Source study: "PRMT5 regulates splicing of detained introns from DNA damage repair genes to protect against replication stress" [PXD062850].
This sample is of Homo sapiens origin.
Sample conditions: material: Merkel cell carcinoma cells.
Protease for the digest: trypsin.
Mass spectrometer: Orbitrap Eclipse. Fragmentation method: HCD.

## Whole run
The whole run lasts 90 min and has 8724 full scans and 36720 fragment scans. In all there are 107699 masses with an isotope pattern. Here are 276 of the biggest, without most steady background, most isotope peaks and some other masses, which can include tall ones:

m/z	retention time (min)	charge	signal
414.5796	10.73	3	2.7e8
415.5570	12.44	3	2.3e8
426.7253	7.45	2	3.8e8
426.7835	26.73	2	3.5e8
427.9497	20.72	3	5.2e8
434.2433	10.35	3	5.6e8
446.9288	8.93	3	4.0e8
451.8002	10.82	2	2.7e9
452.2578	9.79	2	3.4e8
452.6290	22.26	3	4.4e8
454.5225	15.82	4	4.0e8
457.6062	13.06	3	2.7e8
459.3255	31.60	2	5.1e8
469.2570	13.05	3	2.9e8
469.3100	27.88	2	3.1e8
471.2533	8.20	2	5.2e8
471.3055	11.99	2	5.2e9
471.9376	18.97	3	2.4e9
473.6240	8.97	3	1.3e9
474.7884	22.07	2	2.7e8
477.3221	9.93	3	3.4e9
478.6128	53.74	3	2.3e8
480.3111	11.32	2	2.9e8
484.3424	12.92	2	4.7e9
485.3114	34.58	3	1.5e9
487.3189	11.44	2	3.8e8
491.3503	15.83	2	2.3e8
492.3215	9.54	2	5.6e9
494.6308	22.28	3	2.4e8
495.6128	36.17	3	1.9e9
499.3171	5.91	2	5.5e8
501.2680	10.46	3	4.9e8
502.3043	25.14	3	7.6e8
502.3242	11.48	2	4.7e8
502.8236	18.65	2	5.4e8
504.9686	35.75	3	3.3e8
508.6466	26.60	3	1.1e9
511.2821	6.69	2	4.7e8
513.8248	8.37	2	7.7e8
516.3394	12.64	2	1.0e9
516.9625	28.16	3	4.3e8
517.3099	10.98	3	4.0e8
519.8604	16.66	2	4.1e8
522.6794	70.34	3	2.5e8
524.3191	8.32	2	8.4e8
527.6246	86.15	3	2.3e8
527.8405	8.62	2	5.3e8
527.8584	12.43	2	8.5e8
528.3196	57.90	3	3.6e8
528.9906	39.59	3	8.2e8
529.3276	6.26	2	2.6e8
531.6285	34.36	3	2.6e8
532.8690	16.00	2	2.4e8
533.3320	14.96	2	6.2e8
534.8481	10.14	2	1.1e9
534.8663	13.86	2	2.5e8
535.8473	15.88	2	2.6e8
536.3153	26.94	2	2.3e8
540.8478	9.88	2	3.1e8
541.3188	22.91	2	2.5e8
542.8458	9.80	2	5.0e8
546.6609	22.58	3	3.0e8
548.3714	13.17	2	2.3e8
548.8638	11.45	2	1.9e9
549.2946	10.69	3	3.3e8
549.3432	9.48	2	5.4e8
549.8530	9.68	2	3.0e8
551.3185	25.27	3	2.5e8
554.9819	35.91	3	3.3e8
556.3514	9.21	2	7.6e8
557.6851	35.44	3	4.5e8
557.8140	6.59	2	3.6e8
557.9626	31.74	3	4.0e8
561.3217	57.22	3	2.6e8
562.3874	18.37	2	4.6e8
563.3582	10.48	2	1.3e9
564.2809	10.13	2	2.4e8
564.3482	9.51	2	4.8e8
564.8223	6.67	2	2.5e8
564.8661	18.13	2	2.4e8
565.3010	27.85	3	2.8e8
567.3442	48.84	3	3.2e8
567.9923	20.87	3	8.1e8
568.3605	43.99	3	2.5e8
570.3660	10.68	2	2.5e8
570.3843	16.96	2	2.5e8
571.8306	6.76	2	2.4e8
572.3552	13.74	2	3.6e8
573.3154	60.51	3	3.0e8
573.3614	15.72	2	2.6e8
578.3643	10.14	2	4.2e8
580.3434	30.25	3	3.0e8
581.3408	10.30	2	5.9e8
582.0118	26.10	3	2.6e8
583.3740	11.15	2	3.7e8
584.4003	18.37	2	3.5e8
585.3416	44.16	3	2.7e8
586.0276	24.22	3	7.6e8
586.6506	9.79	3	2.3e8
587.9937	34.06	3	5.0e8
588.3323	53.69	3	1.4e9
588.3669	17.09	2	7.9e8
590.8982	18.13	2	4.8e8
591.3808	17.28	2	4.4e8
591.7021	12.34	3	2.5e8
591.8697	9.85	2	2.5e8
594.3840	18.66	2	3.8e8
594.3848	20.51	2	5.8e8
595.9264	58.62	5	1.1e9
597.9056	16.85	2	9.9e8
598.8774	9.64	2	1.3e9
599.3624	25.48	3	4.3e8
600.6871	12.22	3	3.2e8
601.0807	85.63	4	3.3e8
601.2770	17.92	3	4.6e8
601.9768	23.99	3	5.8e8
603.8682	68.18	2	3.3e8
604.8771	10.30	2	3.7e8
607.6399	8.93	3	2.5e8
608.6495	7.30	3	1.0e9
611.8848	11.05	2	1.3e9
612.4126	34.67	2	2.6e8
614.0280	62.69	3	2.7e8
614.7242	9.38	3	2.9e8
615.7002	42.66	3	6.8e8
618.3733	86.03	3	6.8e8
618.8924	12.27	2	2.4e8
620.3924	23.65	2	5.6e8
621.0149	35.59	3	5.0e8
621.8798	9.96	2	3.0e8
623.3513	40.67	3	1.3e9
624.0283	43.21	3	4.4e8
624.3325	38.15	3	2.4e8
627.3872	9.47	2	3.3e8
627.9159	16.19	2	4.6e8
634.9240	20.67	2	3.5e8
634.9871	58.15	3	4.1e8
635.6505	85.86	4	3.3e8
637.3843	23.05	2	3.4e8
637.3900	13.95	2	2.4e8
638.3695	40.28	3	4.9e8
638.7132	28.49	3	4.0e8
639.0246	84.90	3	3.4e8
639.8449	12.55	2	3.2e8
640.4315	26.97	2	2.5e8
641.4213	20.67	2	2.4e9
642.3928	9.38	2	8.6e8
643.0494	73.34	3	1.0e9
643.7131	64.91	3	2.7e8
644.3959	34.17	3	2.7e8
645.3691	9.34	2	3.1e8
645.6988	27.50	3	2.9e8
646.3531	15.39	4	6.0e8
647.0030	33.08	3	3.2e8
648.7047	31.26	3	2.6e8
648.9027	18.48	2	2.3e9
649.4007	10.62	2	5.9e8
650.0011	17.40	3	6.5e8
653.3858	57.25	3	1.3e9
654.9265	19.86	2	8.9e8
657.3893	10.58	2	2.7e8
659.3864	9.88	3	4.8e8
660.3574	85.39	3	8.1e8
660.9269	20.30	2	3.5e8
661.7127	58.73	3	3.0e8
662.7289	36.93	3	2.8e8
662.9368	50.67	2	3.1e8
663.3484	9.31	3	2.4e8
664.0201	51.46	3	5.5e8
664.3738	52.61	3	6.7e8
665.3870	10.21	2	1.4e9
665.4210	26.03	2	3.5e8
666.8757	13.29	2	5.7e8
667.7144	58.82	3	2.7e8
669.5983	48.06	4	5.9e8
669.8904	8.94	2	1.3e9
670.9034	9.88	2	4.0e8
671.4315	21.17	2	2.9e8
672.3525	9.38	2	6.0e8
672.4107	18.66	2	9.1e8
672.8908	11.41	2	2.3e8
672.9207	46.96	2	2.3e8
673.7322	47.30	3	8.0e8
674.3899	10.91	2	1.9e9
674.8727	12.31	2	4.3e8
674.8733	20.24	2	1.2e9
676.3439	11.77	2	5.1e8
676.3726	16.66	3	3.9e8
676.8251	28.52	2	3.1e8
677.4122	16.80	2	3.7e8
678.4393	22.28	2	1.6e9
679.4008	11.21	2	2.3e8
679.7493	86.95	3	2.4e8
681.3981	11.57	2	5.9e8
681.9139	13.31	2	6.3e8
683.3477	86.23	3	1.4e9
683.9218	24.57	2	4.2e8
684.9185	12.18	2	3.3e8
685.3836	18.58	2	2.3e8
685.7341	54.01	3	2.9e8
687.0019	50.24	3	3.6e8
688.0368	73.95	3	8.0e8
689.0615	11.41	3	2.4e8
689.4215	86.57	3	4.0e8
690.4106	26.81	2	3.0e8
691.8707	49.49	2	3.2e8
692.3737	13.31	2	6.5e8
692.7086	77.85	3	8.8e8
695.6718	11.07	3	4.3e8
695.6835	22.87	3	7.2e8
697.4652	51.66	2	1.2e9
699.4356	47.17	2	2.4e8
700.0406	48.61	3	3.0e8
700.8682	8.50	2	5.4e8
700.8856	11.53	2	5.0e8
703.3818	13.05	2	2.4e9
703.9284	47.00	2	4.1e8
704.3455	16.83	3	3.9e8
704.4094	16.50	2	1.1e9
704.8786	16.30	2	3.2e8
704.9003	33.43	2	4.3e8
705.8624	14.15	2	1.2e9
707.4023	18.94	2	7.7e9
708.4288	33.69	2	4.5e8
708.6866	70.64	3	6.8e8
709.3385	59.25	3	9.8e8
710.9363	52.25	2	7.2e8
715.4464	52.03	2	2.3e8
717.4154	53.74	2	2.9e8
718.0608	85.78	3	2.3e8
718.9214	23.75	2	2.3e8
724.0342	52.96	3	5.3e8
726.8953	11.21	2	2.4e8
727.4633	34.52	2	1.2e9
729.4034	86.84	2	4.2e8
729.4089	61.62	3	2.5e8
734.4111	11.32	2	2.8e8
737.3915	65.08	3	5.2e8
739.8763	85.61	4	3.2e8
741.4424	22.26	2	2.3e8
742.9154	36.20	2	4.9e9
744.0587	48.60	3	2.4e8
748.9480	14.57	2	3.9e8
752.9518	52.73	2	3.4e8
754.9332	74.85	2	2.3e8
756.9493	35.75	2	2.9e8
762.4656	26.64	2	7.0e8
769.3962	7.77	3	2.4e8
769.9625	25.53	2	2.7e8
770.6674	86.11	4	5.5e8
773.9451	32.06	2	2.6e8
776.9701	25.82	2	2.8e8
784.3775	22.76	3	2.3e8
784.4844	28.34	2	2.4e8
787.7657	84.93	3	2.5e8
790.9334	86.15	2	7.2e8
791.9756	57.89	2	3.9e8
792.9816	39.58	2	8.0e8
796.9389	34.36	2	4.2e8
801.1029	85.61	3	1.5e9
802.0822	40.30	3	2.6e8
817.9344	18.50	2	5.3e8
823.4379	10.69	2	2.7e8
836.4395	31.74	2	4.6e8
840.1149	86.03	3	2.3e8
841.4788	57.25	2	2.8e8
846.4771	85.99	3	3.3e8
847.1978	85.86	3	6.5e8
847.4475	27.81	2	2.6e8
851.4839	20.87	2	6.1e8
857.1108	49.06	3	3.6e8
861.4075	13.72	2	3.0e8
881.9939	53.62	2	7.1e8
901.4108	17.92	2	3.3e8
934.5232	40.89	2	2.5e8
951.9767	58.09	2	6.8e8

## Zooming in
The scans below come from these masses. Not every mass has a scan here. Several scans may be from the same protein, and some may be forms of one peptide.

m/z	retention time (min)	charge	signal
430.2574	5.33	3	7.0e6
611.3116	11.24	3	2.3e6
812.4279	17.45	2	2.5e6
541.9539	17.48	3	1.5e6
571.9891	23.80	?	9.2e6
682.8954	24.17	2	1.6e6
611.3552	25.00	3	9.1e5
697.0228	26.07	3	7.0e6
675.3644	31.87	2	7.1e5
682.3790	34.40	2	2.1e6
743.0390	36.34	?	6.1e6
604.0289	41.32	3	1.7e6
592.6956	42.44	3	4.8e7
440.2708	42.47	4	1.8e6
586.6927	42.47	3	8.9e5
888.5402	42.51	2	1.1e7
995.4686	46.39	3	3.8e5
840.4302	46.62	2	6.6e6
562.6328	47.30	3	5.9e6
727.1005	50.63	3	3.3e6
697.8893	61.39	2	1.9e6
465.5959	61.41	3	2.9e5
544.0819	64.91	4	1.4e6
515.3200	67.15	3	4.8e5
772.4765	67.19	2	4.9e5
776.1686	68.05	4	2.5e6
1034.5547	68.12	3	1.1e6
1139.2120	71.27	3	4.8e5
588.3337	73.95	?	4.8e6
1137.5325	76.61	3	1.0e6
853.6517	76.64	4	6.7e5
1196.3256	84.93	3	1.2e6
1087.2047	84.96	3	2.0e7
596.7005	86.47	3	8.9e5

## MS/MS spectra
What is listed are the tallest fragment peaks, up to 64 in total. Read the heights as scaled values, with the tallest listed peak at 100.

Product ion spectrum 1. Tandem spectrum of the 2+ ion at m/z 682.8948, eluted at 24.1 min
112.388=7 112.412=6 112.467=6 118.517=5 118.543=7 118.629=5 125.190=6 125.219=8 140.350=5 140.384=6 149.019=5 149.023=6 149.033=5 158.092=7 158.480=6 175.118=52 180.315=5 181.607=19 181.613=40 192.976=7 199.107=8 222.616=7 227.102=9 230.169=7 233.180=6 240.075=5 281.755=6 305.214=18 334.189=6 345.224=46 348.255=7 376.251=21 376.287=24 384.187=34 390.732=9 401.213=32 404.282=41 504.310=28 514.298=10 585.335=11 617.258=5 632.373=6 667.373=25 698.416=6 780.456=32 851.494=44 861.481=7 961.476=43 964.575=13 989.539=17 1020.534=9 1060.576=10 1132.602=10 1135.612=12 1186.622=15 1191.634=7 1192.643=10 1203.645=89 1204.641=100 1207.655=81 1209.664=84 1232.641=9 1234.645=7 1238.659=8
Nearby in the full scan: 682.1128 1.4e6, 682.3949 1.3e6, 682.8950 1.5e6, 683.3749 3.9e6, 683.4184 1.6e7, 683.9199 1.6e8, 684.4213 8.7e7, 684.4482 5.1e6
Proposed peptides: {"(tmtpro)-AQYLALPER": "99%"}
Protein: Homeobox protein DLX-3 (DLX3, O60479)
Fragment annotation:
ion	m/z
y1-NH3	158.092
y1	175.118
intact tag	305.214
a1	348.255
b1	376.251
y3-NH3	384.187
y3	401.213
b2	504.310
y4	514.298
y5	585.335
b3	667.373
y6	698.416
b4	780.456
b5	851.494
y7	861.481
b6	964.575
y8	989.539

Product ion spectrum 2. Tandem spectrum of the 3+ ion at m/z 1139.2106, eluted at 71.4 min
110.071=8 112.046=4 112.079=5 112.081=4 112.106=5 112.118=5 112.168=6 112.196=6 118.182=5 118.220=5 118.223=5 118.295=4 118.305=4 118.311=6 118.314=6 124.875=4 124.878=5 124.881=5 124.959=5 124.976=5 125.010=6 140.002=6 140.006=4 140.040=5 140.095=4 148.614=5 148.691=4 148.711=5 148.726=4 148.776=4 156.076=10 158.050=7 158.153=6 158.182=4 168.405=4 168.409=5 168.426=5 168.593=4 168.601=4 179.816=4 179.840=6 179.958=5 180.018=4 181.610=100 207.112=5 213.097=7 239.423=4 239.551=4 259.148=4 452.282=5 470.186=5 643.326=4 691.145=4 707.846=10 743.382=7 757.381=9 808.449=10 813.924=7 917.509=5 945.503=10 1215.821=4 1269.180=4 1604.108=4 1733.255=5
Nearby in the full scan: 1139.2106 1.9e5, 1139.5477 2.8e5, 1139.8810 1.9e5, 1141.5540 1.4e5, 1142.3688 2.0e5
Proposed peptides: {"(tmtpro)-FLNEHPGGEEVLLEQAGVDASESFEDVGH": "90%"}
Protein: Cytochrome b5 type B (CYB5B, O43169)
Fragment annotation:
ion	m/z
Imm-H	110.071
y1	156.076
y2	213.097
b1	452.282
b9^2	643.326
b10^2	707.846
b11^2	757.381
b4	808.449
b12^2	813.924
a5	917.509
b5	945.503

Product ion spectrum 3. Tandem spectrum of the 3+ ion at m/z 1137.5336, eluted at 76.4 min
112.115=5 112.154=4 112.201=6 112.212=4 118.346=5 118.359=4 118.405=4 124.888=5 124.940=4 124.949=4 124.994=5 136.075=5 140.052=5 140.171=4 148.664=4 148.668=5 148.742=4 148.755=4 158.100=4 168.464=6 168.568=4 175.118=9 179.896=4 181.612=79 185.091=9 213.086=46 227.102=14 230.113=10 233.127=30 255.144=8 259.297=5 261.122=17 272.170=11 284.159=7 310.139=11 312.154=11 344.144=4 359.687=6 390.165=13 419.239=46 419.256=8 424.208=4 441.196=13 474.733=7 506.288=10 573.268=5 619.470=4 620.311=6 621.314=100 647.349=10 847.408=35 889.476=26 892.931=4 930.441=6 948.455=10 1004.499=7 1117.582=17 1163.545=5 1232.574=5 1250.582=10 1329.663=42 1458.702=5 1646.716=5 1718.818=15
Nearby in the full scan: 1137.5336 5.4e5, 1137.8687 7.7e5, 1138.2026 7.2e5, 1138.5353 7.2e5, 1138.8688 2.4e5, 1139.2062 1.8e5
Proposed peptides: {"(tmtpro)-NSDPETQSSMPDVPYEPDLDIEIDFPR": "99%"}
Protein: Zinc finger MYM-type protein 2 (ZMYM2, Q9UBW7)
Fragment annotation:
ion	m/z
Imm-Y	136.075
y1	175.118
int. DP-CO	185.091
int. DP	213.086
int. PE	227.102
int. TQ	230.113
int. PY-CO	233.127
y2-NH3	255.144
int. PY	261.122
y2	272.170
int. PDV	312.154
int. DLD	344.144
int. PYE	390.165
y3	419.239
b1	419.256
int. PDLD	441.196
b2	506.288
b3	621.314
y5	647.349
b5	847.408
y7	889.476
b6-H2O	930.441
b6	948.455
y8	1004.499
y9	1117.582
b8	1163.545
b9-H2O	1232.574
b9	1250.582
y11	1329.663
y12	1458.702
y14	1718.818

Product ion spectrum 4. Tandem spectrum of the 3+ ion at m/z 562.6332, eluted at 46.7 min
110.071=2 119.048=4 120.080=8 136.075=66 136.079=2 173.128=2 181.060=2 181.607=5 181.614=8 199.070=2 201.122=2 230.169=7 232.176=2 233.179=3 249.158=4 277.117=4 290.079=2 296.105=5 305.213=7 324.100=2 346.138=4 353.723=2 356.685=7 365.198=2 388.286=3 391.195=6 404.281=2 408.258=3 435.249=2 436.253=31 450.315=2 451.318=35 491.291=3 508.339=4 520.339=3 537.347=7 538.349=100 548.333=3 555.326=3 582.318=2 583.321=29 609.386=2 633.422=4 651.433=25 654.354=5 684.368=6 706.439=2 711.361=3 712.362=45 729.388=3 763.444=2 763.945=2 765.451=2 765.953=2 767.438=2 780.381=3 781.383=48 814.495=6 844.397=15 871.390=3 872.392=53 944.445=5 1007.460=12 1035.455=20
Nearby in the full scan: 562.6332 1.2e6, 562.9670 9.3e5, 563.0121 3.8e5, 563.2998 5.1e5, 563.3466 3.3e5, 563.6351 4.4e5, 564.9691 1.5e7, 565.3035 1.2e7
Proposed peptides: {"(tmtpro)-MFEC(cam)YLSK(tmtpro)": "99%"}
Protein: Zinc finger MYM-type protein 2 (ZMYM2, Q9UBW7)
Fragment annotation:
ion	m/z
Imm-F	120.080
Imm-Y	136.075
int. LS-CO	173.128
int. LS	201.122
int. FE	277.117
int. EC(cam)	290.079
int. C(cam)Y-CO	296.105
intact tag	305.213
int. C(cam)Y	324.100
a1	408.258
b1	436.253
y1	451.318
y2-H2O	520.339
y2	538.349
a2	555.326
b2	583.321
y3-H2O	633.422
y3	651.433
a3	684.368
b3	712.362
y4	814.495
a4	844.397
b4	872.392
a5	1007.460
b5	1035.455

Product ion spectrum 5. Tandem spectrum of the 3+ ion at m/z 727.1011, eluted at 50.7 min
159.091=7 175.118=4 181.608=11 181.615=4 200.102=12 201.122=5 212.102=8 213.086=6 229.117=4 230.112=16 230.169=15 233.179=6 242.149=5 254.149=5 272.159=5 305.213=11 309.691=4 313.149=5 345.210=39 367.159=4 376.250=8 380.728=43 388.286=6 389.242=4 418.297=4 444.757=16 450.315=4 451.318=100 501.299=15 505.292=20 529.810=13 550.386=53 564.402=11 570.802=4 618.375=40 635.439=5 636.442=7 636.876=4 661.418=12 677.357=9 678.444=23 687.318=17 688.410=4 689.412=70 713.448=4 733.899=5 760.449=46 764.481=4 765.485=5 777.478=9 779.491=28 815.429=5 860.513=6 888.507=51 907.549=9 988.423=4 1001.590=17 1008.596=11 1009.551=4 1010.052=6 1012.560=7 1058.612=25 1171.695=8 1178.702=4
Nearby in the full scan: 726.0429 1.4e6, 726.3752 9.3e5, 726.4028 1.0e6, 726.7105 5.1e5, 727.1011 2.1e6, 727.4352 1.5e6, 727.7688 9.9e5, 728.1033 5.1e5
Proposed peptides: {"(tmtpro)-AELAAQLGLTQTQVK(tmtpro)": "99%"}
Protein: Homeobox protein DLX-3 (DLX3, O60479)
Fragment annotation:
ion	m/z
int. AQ	200.102
int. TQ-H2O	212.102
int. TQ	230.112
int. QL	242.149
int. GLT-H2O	254.149
int. GLT	272.159
intact tag	305.213
b1	376.250
y1	451.318
b2	505.292
y2	550.386
b3	618.375
y3-NH3	661.418
y3	678.444
b4	689.412
b5	760.449
y4	779.491
a6	860.513
b6	888.507
y5	907.549
b7	1001.590
y6	1008.596
b8	1058.612
b9	1171.695
y8	1178.702

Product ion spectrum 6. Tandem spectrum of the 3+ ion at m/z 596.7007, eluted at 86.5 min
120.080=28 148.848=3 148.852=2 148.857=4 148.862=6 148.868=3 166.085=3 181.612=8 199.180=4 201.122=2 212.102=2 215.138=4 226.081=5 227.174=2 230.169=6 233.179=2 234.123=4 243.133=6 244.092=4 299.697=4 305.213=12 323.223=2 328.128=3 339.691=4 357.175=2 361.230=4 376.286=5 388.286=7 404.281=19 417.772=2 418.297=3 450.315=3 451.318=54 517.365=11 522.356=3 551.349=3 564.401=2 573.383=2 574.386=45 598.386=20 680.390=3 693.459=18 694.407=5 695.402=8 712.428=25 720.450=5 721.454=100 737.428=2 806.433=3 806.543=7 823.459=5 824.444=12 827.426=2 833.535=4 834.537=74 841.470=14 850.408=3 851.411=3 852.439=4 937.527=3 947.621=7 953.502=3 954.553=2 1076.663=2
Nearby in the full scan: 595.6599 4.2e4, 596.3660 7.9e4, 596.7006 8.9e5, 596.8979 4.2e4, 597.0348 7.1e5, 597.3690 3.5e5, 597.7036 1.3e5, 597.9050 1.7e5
Proposed peptides: {"(tmtpro)-VLGFLIENFK(tmtpro)": "99%"}
Protein: Vam6/Vps39-like protein (VPS39, Q96JC1)
Fragment annotation:
ion	m/z
Imm-F	120.080
int. LI-CO	199.180
int. IE-CO	215.138
int. EN-H2O	226.081
int. LI	227.174
int. IE	243.133
int. EN	244.092
y2^2	299.697
intact tag	305.213
int. IEN	357.175
a1	376.286
b1	404.281
y1	451.318
b2	517.365
b3	574.386
y2	598.386
a4	693.459
y3-NH3	695.402
y3	712.428
b4	721.454
a5	806.543
y4-H2O	823.459
y4-NH3	824.444
b5	834.537
y4	841.470
y5-NH3	937.527
b6	947.621
y5	954.553
b7	1076.663

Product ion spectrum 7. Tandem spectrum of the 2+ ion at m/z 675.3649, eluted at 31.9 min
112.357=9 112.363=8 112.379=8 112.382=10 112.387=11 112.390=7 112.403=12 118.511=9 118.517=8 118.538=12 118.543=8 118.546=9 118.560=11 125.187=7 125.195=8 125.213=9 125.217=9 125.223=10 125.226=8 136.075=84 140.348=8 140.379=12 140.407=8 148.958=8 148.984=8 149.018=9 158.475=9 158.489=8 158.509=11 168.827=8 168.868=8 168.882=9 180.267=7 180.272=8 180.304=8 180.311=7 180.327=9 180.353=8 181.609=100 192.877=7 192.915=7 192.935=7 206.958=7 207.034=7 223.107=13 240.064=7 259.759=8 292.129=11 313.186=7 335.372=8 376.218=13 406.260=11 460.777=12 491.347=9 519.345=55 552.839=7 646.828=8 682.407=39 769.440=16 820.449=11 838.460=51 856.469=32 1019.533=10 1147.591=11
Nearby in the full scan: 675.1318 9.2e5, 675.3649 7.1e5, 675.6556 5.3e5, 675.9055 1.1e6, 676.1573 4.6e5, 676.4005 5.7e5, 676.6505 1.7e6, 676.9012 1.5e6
Proposed peptides: {"(tmtpro)-TIYSSYQLA": "99%"}
Protein: Homeobox protein DLX-3 (DLX3, O60479)
Fragment annotation:
ion	m/z
Imm-Y	136.075
y3-H2O	313.186
b1	406.260
a2	491.347
b2	519.345
b3	682.407
b4	769.440
b5-H2O	838.460
b5	856.469
b6	1019.533
b7	1147.591

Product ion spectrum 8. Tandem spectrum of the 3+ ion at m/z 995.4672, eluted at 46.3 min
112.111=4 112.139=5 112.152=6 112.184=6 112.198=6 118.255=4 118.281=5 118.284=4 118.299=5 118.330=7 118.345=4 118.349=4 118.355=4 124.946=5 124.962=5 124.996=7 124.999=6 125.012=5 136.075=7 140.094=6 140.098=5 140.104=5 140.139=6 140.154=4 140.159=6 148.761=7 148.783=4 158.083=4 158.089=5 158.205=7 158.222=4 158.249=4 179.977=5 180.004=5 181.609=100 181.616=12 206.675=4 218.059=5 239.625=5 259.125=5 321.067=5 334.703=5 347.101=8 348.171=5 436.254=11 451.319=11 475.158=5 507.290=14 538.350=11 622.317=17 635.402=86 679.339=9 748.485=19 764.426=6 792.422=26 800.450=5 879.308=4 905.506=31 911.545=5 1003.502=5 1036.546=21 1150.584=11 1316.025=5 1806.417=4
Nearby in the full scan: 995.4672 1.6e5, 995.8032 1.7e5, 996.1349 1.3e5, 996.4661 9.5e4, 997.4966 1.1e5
Proposed peptides: {"(tmtpro)-MAN(deam)GLIMNC(cam)C(cam)EQC(cam)GEYLPSK(tmtpro)": "99%"}
Protein: Zinc finger MYM-type protein 2 (ZMYM2, Q9UBW7)
Fragment annotation:
ion	m/z
Imm-Y	136.075
int. C(cam)G	218.059
int. C(cam)C(cam)	321.067
int. C(cam)GE	347.101
b1	436.254
y1	451.319
int. EQC(cam)G	475.158
b2	507.290
y2	538.350
b3	622.317
y3	635.402
b4	679.339
y4	748.485
a5	764.426
b5	792.422
b6	905.506
y5	911.545
b7	1036.546
b8	1150.584

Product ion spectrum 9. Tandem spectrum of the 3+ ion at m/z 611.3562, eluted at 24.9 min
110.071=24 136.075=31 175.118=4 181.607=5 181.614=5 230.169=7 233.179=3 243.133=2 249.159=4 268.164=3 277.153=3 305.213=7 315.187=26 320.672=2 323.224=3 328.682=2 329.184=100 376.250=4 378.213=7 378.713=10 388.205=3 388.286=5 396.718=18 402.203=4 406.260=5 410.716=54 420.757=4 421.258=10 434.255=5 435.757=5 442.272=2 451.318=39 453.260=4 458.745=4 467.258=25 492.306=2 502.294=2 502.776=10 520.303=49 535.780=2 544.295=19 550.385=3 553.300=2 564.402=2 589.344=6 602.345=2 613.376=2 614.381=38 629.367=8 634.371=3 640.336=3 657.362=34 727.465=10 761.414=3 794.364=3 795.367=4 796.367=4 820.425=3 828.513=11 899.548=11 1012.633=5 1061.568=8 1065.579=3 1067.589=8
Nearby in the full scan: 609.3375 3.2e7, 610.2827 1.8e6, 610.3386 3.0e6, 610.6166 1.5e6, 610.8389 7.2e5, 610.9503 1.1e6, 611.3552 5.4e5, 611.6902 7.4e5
Proposed peptides: {"(tmtpro)-TNHYLATLYK(tmtpro)": "99%"}
Protein: High affinity 3',5'-cyclic-AMP phosphodiesterase 7A (PDE7A, Q13946)
Fragment annotation:
ion	m/z
Imm-H	110.071
Imm-Y	136.075
int. YL-CO	249.159
int. YL	277.153
intact tag	305.213
b3-NH3^2	320.672
b3^2	329.184
b4-NH3^2	402.203
b1	406.260
b4^2	410.716
y1	451.318
b5-NH3^2	458.745
b5^2	467.258
a2	492.306
b2-H2O	502.294
b6^2	502.776
b2	520.303
b7-H2O^2	544.295
b7^2	553.300
y2	614.381
a3	629.367
b3-NH3	640.336
b3	657.362
y3	727.465
b4	820.425
y4	828.513
y5	899.548
y6	1012.633

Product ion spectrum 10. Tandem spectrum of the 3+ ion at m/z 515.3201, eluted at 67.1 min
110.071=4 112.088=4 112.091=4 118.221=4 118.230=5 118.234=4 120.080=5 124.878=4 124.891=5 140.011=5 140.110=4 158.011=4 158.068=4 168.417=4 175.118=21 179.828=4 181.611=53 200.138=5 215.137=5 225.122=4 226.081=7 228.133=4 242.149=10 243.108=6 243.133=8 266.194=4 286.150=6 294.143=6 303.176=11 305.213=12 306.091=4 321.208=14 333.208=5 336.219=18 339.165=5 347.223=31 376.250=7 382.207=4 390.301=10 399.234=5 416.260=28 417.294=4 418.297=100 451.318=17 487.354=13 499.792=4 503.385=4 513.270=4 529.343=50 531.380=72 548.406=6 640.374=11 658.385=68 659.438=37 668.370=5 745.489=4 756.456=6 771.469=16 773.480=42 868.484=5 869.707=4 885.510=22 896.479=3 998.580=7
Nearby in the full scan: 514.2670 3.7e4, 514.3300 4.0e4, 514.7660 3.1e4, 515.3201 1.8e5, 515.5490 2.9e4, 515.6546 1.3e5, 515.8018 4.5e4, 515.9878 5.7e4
Proposed peptides: {"(tmtpro)-LLQNLEILQR": "99%"}
Protein: Oxysterol-binding protein-related protein 6 (OSBPL6, Q9BZF3)
Fragment annotation:
ion	m/z
y1	175.118
int. NL-CO	200.138
int. LE-CO	215.137
int. LE-H2O	225.122
int. NL	228.133
int. LQ	242.149
int. QN	243.108
int. LE	243.133
y2-NH3	286.150
y2	303.176
intact tag	305.213
a1	390.301
y3-NH3	399.234
y3	416.260
b1	418.297
a2	503.385
y4	529.343
b2	531.380
y5-H2O	640.374
y5	658.385
b3	659.438
a4	745.489
b4-NH3	756.456
y6	771.469
b4	773.480
y7-NH3	868.484
y7	885.510
b6-NH3	998.580

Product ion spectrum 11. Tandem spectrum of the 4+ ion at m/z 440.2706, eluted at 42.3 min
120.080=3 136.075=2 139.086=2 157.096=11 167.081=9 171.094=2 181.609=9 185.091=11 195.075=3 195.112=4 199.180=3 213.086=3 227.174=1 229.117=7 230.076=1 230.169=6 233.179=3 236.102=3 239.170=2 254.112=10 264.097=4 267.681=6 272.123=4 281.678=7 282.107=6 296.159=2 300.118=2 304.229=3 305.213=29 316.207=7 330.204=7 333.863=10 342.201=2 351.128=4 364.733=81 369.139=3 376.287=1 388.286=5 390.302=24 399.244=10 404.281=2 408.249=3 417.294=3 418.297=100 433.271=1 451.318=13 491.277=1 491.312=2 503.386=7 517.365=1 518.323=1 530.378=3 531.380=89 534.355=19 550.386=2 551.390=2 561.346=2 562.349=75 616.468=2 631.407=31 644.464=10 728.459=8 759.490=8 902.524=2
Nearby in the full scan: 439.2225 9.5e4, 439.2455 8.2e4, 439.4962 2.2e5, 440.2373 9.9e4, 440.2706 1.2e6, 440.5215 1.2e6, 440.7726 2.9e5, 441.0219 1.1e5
Proposed peptides: {"(tmtpro)-LLLDPSSPPT(-h2o)K(tmtpro)": "90%"}
Protein: Ragulator complex protein LAMTOR1 (LAMTOR1, Q6IAA8)
Fragment annotation:
ion	m/z
int. PS-CO	157.096
int. PS-H2O	167.081
int. PS	185.091
int. PP	195.112
int. LL-CO	199.180
int. DP	213.086
int. LL	227.174
int. LD	229.117
int. PSS-H2O	254.112
y2^2	267.681
int. PSS	272.123
int. DPS-H2O	282.107
int. DPS	300.118
intact tag	305.213
y3^2	316.207
int. LLD	342.201
y4^2	364.733
a1	390.302
y5-H2O^2	399.244
y5^2	408.249
b1	418.297
y1	451.318
a2	503.386
b2	531.380
y2	534.355
a3	616.468
y3	631.407
b3	644.464
y4	728.459
b4	759.490
y6	902.524

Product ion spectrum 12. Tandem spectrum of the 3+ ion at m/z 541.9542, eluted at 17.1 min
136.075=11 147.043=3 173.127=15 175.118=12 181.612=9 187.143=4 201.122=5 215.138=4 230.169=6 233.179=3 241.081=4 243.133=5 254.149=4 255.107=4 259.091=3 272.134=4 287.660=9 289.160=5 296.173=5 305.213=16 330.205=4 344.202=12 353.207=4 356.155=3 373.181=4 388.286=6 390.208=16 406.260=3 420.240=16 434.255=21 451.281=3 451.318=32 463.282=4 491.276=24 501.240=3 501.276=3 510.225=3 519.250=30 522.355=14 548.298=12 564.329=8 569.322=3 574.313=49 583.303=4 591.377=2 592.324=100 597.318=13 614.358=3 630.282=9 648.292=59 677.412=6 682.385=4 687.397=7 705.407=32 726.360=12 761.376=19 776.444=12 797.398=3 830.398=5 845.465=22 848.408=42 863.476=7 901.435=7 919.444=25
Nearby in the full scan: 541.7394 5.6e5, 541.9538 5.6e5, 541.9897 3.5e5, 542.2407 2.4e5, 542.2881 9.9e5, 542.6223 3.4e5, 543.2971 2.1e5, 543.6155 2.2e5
Proposed peptides: {"(tmtpro)-DATIASLEETNR": "99%"}
Protein: Rho-associated protein kinase 2 (ROCK2, O75116)
Fragment annotation:
ion	m/z
int. SL-CO	173.127
y1	175.118
int. TI-CO	187.143
int. SL	201.122
int. TI	215.138
int. EE-H2O	241.081
int. LE	243.133
int. EE	259.091
y2-NH3	272.134
y2	289.160
intact tag	305.213
y3-NH3	373.181
y3	390.208
b1	420.240
a2	463.282
b2	491.276
y4-H2O	501.240
y4	519.250
a3	564.329
b3-H2O	574.313
b3	592.324
y5-H2O	630.282
y5	648.292
a4	677.412
b4-H2O	687.397
b4	705.407
y6	761.376
b5	776.444
y7-H2O	830.398
b6-H2O	845.465
y7	848.408
b6	863.476
y8-H2O	901.435
y8	919.444

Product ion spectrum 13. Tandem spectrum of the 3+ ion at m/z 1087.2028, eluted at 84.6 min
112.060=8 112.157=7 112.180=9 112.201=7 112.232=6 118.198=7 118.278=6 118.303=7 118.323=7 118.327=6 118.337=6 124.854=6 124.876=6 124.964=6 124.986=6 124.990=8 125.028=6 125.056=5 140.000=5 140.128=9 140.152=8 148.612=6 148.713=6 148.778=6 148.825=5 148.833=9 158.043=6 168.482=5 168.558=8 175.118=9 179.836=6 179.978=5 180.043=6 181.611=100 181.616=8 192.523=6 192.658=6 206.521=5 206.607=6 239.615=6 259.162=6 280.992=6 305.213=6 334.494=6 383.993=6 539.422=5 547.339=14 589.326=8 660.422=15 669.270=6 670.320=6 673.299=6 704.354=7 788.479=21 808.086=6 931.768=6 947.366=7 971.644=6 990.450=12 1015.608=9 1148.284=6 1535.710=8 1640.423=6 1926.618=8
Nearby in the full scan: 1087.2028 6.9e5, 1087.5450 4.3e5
Proposed peptides: {"(tmtpro)-ELLQVQQSLGYC(cam)PQC(cam)DALFDELTAR via the M+1 peak": "75%", "(tmtpro)-ELLQVQQ(deam)SLGYC(cam)PQC(cam)DALFDELTAR": "10%"}
Protein: ATP-binding cassette sub-family A member 2 (ABCA2, Q9BZC7)
Fragment annotation (first sequence):
ion	m/z
y1	175.118
intact tag	305.213
b2	547.339
y5	589.326
b3	660.422
y6	704.354
b4	788.479
b6	1015.608
y13	1535.710

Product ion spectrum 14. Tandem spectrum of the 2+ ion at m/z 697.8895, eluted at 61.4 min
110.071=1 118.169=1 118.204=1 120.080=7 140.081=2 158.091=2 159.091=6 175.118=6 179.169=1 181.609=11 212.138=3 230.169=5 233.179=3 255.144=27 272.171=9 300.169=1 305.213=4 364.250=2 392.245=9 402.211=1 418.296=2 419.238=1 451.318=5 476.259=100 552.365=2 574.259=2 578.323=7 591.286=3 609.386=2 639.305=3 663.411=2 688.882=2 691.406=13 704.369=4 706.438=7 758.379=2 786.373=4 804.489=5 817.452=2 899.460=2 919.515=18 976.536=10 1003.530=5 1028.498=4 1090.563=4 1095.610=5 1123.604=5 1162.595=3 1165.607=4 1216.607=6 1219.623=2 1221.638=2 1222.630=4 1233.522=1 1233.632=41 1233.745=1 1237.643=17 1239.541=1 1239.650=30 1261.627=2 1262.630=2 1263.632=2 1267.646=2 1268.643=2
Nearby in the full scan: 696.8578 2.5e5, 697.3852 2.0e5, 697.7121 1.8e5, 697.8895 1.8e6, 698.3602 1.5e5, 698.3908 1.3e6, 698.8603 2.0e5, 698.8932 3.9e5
Proposed peptides: {"(tmtpro)-SWLLDGFPR": "99%"}
Protein: GTP:AMP phosphotransferase AK3, mitochondrial (AK3, Q9UIJ7)
Fragment annotation:
ion	m/z
Imm-F	120.080
y1-NH3	158.091
Imm-W	159.091
y1	175.118
y2-NH3	255.144
y2	272.171
int. WL	300.169
intact tag	305.213
a1	364.250
b1	392.245
y3-NH3	402.211
y3	419.238
y4	476.259
y5-NH3	574.259
b2	578.323
y5	591.286
a3	663.411
p-H2O^2	688.882
b3	691.406
y6	704.369
b4	804.489
y7	817.452
b5	919.515
b6	976.536
y8	1003.530
a7	1095.610
b7	1123.604

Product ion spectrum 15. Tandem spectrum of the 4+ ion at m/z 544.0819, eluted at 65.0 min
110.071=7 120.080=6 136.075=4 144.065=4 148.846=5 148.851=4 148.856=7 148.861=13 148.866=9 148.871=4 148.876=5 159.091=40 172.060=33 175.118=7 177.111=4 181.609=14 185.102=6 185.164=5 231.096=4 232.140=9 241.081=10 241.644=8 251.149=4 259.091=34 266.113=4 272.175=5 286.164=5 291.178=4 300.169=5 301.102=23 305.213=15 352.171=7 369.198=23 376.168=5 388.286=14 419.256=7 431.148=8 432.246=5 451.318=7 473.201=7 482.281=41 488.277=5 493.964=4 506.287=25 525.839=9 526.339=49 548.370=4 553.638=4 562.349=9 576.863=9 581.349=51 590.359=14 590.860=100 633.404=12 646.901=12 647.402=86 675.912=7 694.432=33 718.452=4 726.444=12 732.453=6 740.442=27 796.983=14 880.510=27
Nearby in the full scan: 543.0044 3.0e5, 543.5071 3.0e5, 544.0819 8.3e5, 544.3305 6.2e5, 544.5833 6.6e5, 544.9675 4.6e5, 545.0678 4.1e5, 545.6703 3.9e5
Proposed peptides: {"(tmtpro)-NSLK(tmtpro)ELWLVIHGR": "99%"}
Protein: Cytochrome b5 type B (CYB5B, O43169)
Fragment annotation:
ion	m/z
Imm-H	110.071
Imm-W	159.091
y1	175.118
y3^2	185.102
y2	232.140
y4^2	241.644
int. IH	251.149
int. LW-CO	272.175
y5^2	291.178
int. LW	300.169
intact tag	305.213
y3-NH3	352.171
y3	369.198
b1	419.256
y7-NH3^2	432.246
y4	482.281
b2-H2O	488.277
b2	506.287
b4^2	526.339
int. K(tmtpro)E	562.349
y5	581.349
b5^2	590.860
b6^2	647.402
y6	694.432
b7^2	740.442
b8^2	796.983
y7	880.510

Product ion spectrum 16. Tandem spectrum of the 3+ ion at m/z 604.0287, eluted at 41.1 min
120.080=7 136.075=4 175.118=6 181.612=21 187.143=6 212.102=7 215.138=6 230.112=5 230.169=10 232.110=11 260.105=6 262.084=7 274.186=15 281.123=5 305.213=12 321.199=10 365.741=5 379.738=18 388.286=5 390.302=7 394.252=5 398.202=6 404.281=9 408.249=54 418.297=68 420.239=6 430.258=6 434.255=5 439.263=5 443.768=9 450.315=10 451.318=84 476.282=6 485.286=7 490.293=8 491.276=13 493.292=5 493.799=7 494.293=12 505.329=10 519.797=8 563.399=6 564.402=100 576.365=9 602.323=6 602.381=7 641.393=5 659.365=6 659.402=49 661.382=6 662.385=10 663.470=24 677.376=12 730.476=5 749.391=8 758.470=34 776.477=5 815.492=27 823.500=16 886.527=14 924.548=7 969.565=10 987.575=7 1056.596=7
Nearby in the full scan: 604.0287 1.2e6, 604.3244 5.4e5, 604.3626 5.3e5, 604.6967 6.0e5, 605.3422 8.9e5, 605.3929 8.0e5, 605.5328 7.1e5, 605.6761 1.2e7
Proposed peptides: {"(tmtpro)-LPSGVGATC(cam)VLK(tmtpro)": "99%"}
Protein: ATP-binding cassette sub-family A member 2 (ABCA2, Q9BZC7)
Fragment annotation:
ion	m/z
int. GAT-H2O	212.102
int. GAT	230.112
int. C(cam)V-CO	232.110
int. C(cam)V	260.105
int. TC(cam)	262.084
intact tag	305.213
a1	390.302
int. PSGVG	398.202
b1	418.297
y1	451.318
y2	564.402
b3	602.381
b4-H2O	641.393
b4	659.402
y3	663.470
a5	730.476
b5	758.470
b6	815.492
y4	823.500
b7	886.527
y5	924.548
b8-H2O	969.565
b8	987.575

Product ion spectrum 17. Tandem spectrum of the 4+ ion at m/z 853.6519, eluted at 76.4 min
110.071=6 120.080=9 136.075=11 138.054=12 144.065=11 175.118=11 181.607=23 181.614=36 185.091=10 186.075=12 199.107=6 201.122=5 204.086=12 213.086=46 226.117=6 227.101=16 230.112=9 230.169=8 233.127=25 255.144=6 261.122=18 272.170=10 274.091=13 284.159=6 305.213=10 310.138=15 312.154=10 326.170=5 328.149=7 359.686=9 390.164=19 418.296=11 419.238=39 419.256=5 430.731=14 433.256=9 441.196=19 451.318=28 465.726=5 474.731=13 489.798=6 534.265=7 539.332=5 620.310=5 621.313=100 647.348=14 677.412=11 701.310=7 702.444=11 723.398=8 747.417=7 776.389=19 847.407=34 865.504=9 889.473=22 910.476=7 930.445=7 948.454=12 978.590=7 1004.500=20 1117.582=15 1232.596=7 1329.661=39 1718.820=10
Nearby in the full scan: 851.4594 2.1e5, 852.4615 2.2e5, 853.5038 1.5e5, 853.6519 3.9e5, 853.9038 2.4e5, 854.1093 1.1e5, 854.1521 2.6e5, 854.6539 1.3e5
Proposed peptides: {"(tmtpro)-NSDPETQSSMPDVPYEPDLDIEIDFPR via the M+1 peak": "99%"}
Protein: Zinc finger MYM-type protein 2 (ZMYM2, Q9UBW7)
Fragment annotation:
ion	m/z
Imm-F	120.080
Imm-Y	136.075
y1	175.118
int. DP-CO	185.091
int. PE-CO	199.107
int. DP	213.086
int. PE	227.101
int. TQ	230.112
int. PY-CO	233.127
y2-NH3	255.144
int. PY	261.122
y2	272.170
intact tag	305.213
int. PET-H2O	310.138
int. PDV	312.154
int. PDL	326.170
int. PET	328.149
int. PYE	390.164
y3	419.238
b1	419.256
int. PDLD	441.196
y4	534.265
b3	621.313
y5	647.348
int. PDVPYE	701.310
y6	776.389
b5	847.407
y7	889.473
b6-H2O	930.445
b6	948.454
y8	1004.500
y9	1117.582
y11	1329.661
y14	1718.820

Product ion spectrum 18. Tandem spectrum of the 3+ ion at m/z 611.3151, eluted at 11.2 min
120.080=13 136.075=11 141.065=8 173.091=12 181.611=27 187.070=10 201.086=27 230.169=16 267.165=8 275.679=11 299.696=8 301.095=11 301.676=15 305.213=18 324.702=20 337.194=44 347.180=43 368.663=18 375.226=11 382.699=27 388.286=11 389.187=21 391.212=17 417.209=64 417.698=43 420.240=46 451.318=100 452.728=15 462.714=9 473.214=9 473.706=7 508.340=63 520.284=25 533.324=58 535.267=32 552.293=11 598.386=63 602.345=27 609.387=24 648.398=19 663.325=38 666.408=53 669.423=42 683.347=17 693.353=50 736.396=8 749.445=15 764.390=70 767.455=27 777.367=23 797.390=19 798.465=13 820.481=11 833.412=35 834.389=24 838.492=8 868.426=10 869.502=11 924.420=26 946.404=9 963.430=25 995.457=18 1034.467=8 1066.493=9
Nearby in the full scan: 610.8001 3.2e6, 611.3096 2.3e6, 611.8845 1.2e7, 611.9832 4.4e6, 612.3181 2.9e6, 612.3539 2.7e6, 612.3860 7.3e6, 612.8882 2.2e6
Proposed peptides: {"(tmtpro)-DDQNGEAEAFK(tmtpro)": "99%"}
Protein: Heart- and neural crest derivatives-expressed protein 2 (HAND2, P61296)
Fragment annotation:
ion	m/z
Imm-F	120.080
y2^2	299.696
intact tag	305.213
b1	420.240
y1	451.318
b2	535.267
y2	598.386
b3	663.325
y3	669.423
b4	777.367
y4	798.465
b5	834.389
y5	869.502
b6-NH3	946.404
b6	963.430
b7	1034.467

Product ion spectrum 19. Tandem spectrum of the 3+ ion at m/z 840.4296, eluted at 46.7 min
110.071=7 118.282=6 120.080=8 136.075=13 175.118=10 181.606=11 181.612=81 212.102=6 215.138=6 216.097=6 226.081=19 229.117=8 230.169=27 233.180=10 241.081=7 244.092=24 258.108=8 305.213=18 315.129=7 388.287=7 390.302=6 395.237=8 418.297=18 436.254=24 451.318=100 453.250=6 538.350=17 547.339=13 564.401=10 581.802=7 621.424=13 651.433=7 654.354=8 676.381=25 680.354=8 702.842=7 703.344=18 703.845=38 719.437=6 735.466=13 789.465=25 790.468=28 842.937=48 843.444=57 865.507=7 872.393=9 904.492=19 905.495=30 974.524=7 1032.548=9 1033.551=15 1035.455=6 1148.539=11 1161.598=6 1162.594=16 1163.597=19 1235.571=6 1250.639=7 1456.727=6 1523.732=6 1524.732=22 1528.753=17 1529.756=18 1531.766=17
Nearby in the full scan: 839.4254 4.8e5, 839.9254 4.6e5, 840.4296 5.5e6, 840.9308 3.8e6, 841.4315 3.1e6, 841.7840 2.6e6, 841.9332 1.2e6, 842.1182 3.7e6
Proposed peptides: none found

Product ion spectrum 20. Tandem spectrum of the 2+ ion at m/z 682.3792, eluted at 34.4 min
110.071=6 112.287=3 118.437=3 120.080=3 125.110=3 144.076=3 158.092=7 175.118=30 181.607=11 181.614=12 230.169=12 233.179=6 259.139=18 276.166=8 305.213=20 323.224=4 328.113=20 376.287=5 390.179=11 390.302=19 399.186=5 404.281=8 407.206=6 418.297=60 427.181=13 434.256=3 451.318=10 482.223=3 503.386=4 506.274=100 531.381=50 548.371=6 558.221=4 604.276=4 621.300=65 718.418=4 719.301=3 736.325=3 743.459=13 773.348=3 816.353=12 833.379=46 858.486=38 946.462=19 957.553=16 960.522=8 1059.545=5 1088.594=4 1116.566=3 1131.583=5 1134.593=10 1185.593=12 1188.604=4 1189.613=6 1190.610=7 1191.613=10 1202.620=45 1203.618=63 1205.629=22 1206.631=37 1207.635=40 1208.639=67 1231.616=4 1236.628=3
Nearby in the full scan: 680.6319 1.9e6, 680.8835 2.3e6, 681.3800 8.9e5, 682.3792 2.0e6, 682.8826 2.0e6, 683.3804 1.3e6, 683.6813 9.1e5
Proposed peptides: {"(tmtpro)-LIPDDVMTR": "99%"}
Protein: GTP:AMP phosphotransferase AK3, mitochondrial (AK3, Q9UIJ7)
Fragment annotation:
ion	m/z
y1-NH3	158.092
y1	175.118
y2-NH3	259.139
y2	276.166
intact tag	305.213
int. PDD	328.113
y3-NH3	390.179
a1	390.302
y3	407.206
b1	418.297
int. PDDV	427.181
a2	503.386
y4	506.274
b2	531.381
int. PDDVM	558.221
y5-NH3	604.276
y5	621.300
y6-NH3	719.301
y6	736.325
b4	743.459
y7-NH3	816.353
y7	833.379
b5	858.486
y8	946.462
b6	957.553
b7	1088.594

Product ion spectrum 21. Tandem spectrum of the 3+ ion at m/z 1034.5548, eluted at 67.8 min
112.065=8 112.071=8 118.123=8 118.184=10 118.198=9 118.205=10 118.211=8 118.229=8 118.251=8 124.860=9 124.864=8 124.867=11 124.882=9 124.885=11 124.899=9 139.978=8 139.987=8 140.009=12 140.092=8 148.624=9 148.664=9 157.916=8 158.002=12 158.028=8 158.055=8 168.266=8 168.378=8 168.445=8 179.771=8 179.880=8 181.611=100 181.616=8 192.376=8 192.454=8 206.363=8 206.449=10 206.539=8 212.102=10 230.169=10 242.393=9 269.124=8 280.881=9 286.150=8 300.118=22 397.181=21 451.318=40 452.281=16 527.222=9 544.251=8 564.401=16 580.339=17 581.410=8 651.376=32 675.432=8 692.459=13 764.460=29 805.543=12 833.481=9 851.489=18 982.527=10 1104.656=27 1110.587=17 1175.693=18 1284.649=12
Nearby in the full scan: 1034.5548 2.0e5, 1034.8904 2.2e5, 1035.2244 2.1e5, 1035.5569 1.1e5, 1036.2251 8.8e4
Proposed peptides: {"(tmtpro)-FQALSMQSSPNGQFVAPSDIQLK(tmtpro)": "99%"}
Protein: Zinc finger MYM-type protein 2 (ZMYM2, Q9UBW7)
Fragment annotation:
ion	m/z
int. PNG	269.124
int. PSD	300.118
int. PNGQ	397.181
y1	451.318
b1	452.281
int. PNGQF	544.251
y2	564.401
b2	580.339
b3	651.376
y3-NH3	675.432
y3	692.459
b4	764.460
y4	805.543
b5-H2O	833.481
b5	851.489
b6	982.527
y7	1104.656
b7	1110.587
y8	1175.693
b9	1284.649

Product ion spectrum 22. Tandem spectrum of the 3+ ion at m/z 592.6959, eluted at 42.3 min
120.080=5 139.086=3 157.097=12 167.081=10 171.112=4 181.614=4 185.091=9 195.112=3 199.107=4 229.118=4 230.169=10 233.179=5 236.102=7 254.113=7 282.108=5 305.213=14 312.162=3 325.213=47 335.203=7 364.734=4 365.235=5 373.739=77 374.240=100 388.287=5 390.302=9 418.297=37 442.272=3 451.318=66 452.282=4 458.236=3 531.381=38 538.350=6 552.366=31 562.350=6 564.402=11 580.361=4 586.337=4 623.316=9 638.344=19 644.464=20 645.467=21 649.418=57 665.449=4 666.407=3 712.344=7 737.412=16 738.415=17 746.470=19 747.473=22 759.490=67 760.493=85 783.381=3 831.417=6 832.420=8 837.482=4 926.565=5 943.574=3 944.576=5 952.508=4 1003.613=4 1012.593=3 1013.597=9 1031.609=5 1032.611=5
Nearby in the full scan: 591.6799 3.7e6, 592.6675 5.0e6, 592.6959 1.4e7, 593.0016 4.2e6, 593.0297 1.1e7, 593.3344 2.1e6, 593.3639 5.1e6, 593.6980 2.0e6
Against scan 11, the neutral mass is about 18.01 Da heavier. Shared peaks include that scan's b1, b2, b3, b4 and y1. Moved by the same mass, divided by the ion's charge: scan 11's y2 to 552.366, y3 to 649.418, y3^2 to 325.213, y4 to 746.470, y4^2 to 373.739.
Proposed peptides: {"(tmtpro)-LLLDPSSPPTK(tmtpro)": "99%"}
Protein: Ragulator complex protein LAMTOR1 (LAMTOR1, Q6IAA8)
Fragment annotation:
ion	m/z
int. PS-CO	157.097
int. PS-H2O	167.081
int. PT-CO	171.112
int. PS	185.091
int. PP	195.112
int. PT	199.107
int. LD	229.118
intact tag	305.213
y3^2	325.213
y4-H2O^2	364.734
y4^2	373.739
a1	390.302
b1	418.297
y1	451.318
b2	531.381
y2	552.366
b3	644.464
y3	649.418
y4	746.470
b4	759.490
b6	943.574
b7-H2O	1012.593

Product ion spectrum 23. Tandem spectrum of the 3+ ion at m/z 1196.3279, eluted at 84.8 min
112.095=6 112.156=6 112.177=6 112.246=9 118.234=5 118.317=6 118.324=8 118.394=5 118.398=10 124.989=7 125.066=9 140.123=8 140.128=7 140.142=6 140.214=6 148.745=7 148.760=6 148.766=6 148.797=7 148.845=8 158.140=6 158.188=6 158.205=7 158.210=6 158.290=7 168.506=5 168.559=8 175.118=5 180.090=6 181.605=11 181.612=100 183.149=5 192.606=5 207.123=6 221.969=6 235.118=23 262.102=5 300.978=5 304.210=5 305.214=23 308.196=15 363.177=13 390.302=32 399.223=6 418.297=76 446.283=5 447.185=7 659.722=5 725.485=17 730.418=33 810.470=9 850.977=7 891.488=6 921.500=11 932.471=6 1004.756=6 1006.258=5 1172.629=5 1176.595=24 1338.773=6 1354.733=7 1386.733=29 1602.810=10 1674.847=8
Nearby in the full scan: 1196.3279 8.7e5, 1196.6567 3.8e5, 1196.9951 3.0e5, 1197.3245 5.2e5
Proposed peptides: {"(tmtpro)-LPPLPSLTSQPHQVLASEPIPFSDLQQVSR via the M+1 peak": "90%"}
Protein: Ragulator complex protein LAMTOR1 (LAMTOR1, Q6IAA8)
Fragment annotation:
ion	m/z
y1	175.118
intact tag	305.214
int. PPL	308.196
int. QPH	363.177
a1	390.302
int. PSLT	399.223
b1	418.297
int. PFSD	447.185
b4	725.485
y6	730.418
b13^2	850.977
y8	932.471
y10	1176.595
y12	1386.733
y14	1602.810

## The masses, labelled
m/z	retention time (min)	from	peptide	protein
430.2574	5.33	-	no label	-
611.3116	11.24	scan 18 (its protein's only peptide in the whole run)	(tmtpro)-DDQNGEAEAFK(tmtpro)	HAND2 (rests on one peptide)
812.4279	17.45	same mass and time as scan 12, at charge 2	(tmtpro)-DATIASLEETNR	ROCK2
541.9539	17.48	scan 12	(tmtpro)-DATIASLEETNR	ROCK2
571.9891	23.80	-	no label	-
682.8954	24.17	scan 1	(tmtpro)-AQYLALPER	DLX3
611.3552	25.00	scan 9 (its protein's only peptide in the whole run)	(tmtpro)-TNHYLATLYK(tmtpro)	PDE7A (rests on one peptide)
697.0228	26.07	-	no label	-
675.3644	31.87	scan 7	(tmtpro)-TIYSSYQLA	DLX3
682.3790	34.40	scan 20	(tmtpro)-LIPDDVMTR	AK3
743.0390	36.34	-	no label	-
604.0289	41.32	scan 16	(tmtpro)-LPSGVGATC(cam)VLK(tmtpro)	ABCA2
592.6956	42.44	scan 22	(tmtpro)-LLLDPSSPPTK(tmtpro)	LAMTOR1
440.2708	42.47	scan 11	(tmtpro)-LLLDPSSPPT(-h2o)K(tmtpro)	LAMTOR1
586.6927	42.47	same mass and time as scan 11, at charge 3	(tmtpro)-LLLDPSSPPT(-h2o)K(tmtpro)	LAMTOR1
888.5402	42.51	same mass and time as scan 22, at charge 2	(tmtpro)-LLLDPSSPPTK(tmtpro)	LAMTOR1
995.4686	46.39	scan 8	(tmtpro)-MAN(deam)GLIMNC(cam)C(cam)EQC(cam)GEYLPSK(tmtpro)	ZMYM2
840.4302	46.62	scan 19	no label	-
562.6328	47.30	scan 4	(tmtpro)-MFEC(cam)YLSK(tmtpro)	ZMYM2
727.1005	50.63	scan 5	(tmtpro)-AELAAQLGLTQTQVK(tmtpro)	DLX3
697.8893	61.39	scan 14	(tmtpro)-SWLLDGFPR	AK3
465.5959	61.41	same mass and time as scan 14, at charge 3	(tmtpro)-SWLLDGFPR	AK3
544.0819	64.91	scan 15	(tmtpro)-NSLK(tmtpro)ELWLVIHGR	CYB5B
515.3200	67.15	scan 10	(tmtpro)-LLQNLEILQR	OSBPL6
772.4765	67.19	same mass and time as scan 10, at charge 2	(tmtpro)-LLQNLEILQR	OSBPL6
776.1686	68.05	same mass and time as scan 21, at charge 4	(tmtpro)-FQALSMQSSPNGQFVAPSDIQLK(tmtpro)	ZMYM2
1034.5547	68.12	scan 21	(tmtpro)-FQALSMQSSPNGQFVAPSDIQLK(tmtpro)	ZMYM2
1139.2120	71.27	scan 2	(tmtpro)-FLNEHPGGEEVLLEQAGVDASESFEDVGH	CYB5B
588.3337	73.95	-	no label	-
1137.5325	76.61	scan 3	(tmtpro)-NSDPETQSSMPDVPYEPDLDIEIDFPR	ZMYM2
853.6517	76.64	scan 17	(tmtpro)-NSDPETQSSMPDVPYEPDLDIEIDFPR via the M+1 peak	ZMYM2
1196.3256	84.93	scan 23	(tmtpro)-LPPLPSLTSQPHQVLASEPIPFSDLQQVSR via the M+1 peak	LAMTOR1
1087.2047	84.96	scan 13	(tmtpro)-ELLQVQQSLGYC(cam)PQC(cam)DALFDELTAR via the M+1 peak (uncertain)	ABCA2
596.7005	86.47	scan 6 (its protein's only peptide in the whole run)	(tmtpro)-VLGFLIENFK(tmtpro)	VPS39 (rests on one peptide)

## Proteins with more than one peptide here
- Scans 1, 5 and 7: 3 peptides of Homeobox protein DLX-3 (DLX3, O60479). These scans cover residues 134-142 and 151-174 of its 287 residues.
- Scans 2 and 15: 2 peptides of Cytochrome b5 type B (CYB5B, O43169). These scans cover residues 36-48 and 55-83 of its 150 residues.
- Scans 3, 4, 8, 17 and 21: 4 peptides of Zinc finger MYM-type protein 2 (ZMYM2, Q9UBW7). These scans cover residues 458-477, 616-638, 986-1012 and 1306-1313 of its 1377 residues.
- Scans 11, 22 and 23: 2 peptides of Ragulator complex protein LAMTOR1 (LAMTOR1, Q6IAA8). These scans cover residues 21-31 and 105-134 of its 161 residues.
- Scans 13 and 16: 2 peptides of ATP-binding cassette sub-family A member 2 (ABCA2, Q9BZC7). These scans cover residues 1534-1545 and 2121-2145 of its 2435 residues.
- Scans 14 and 20: 2 peptides of GTP:AMP phosphotransferase AK3, mitochondrial (AK3, Q9UIJ7). These scans cover residues 65-73 and 86-94 of its 227 residues.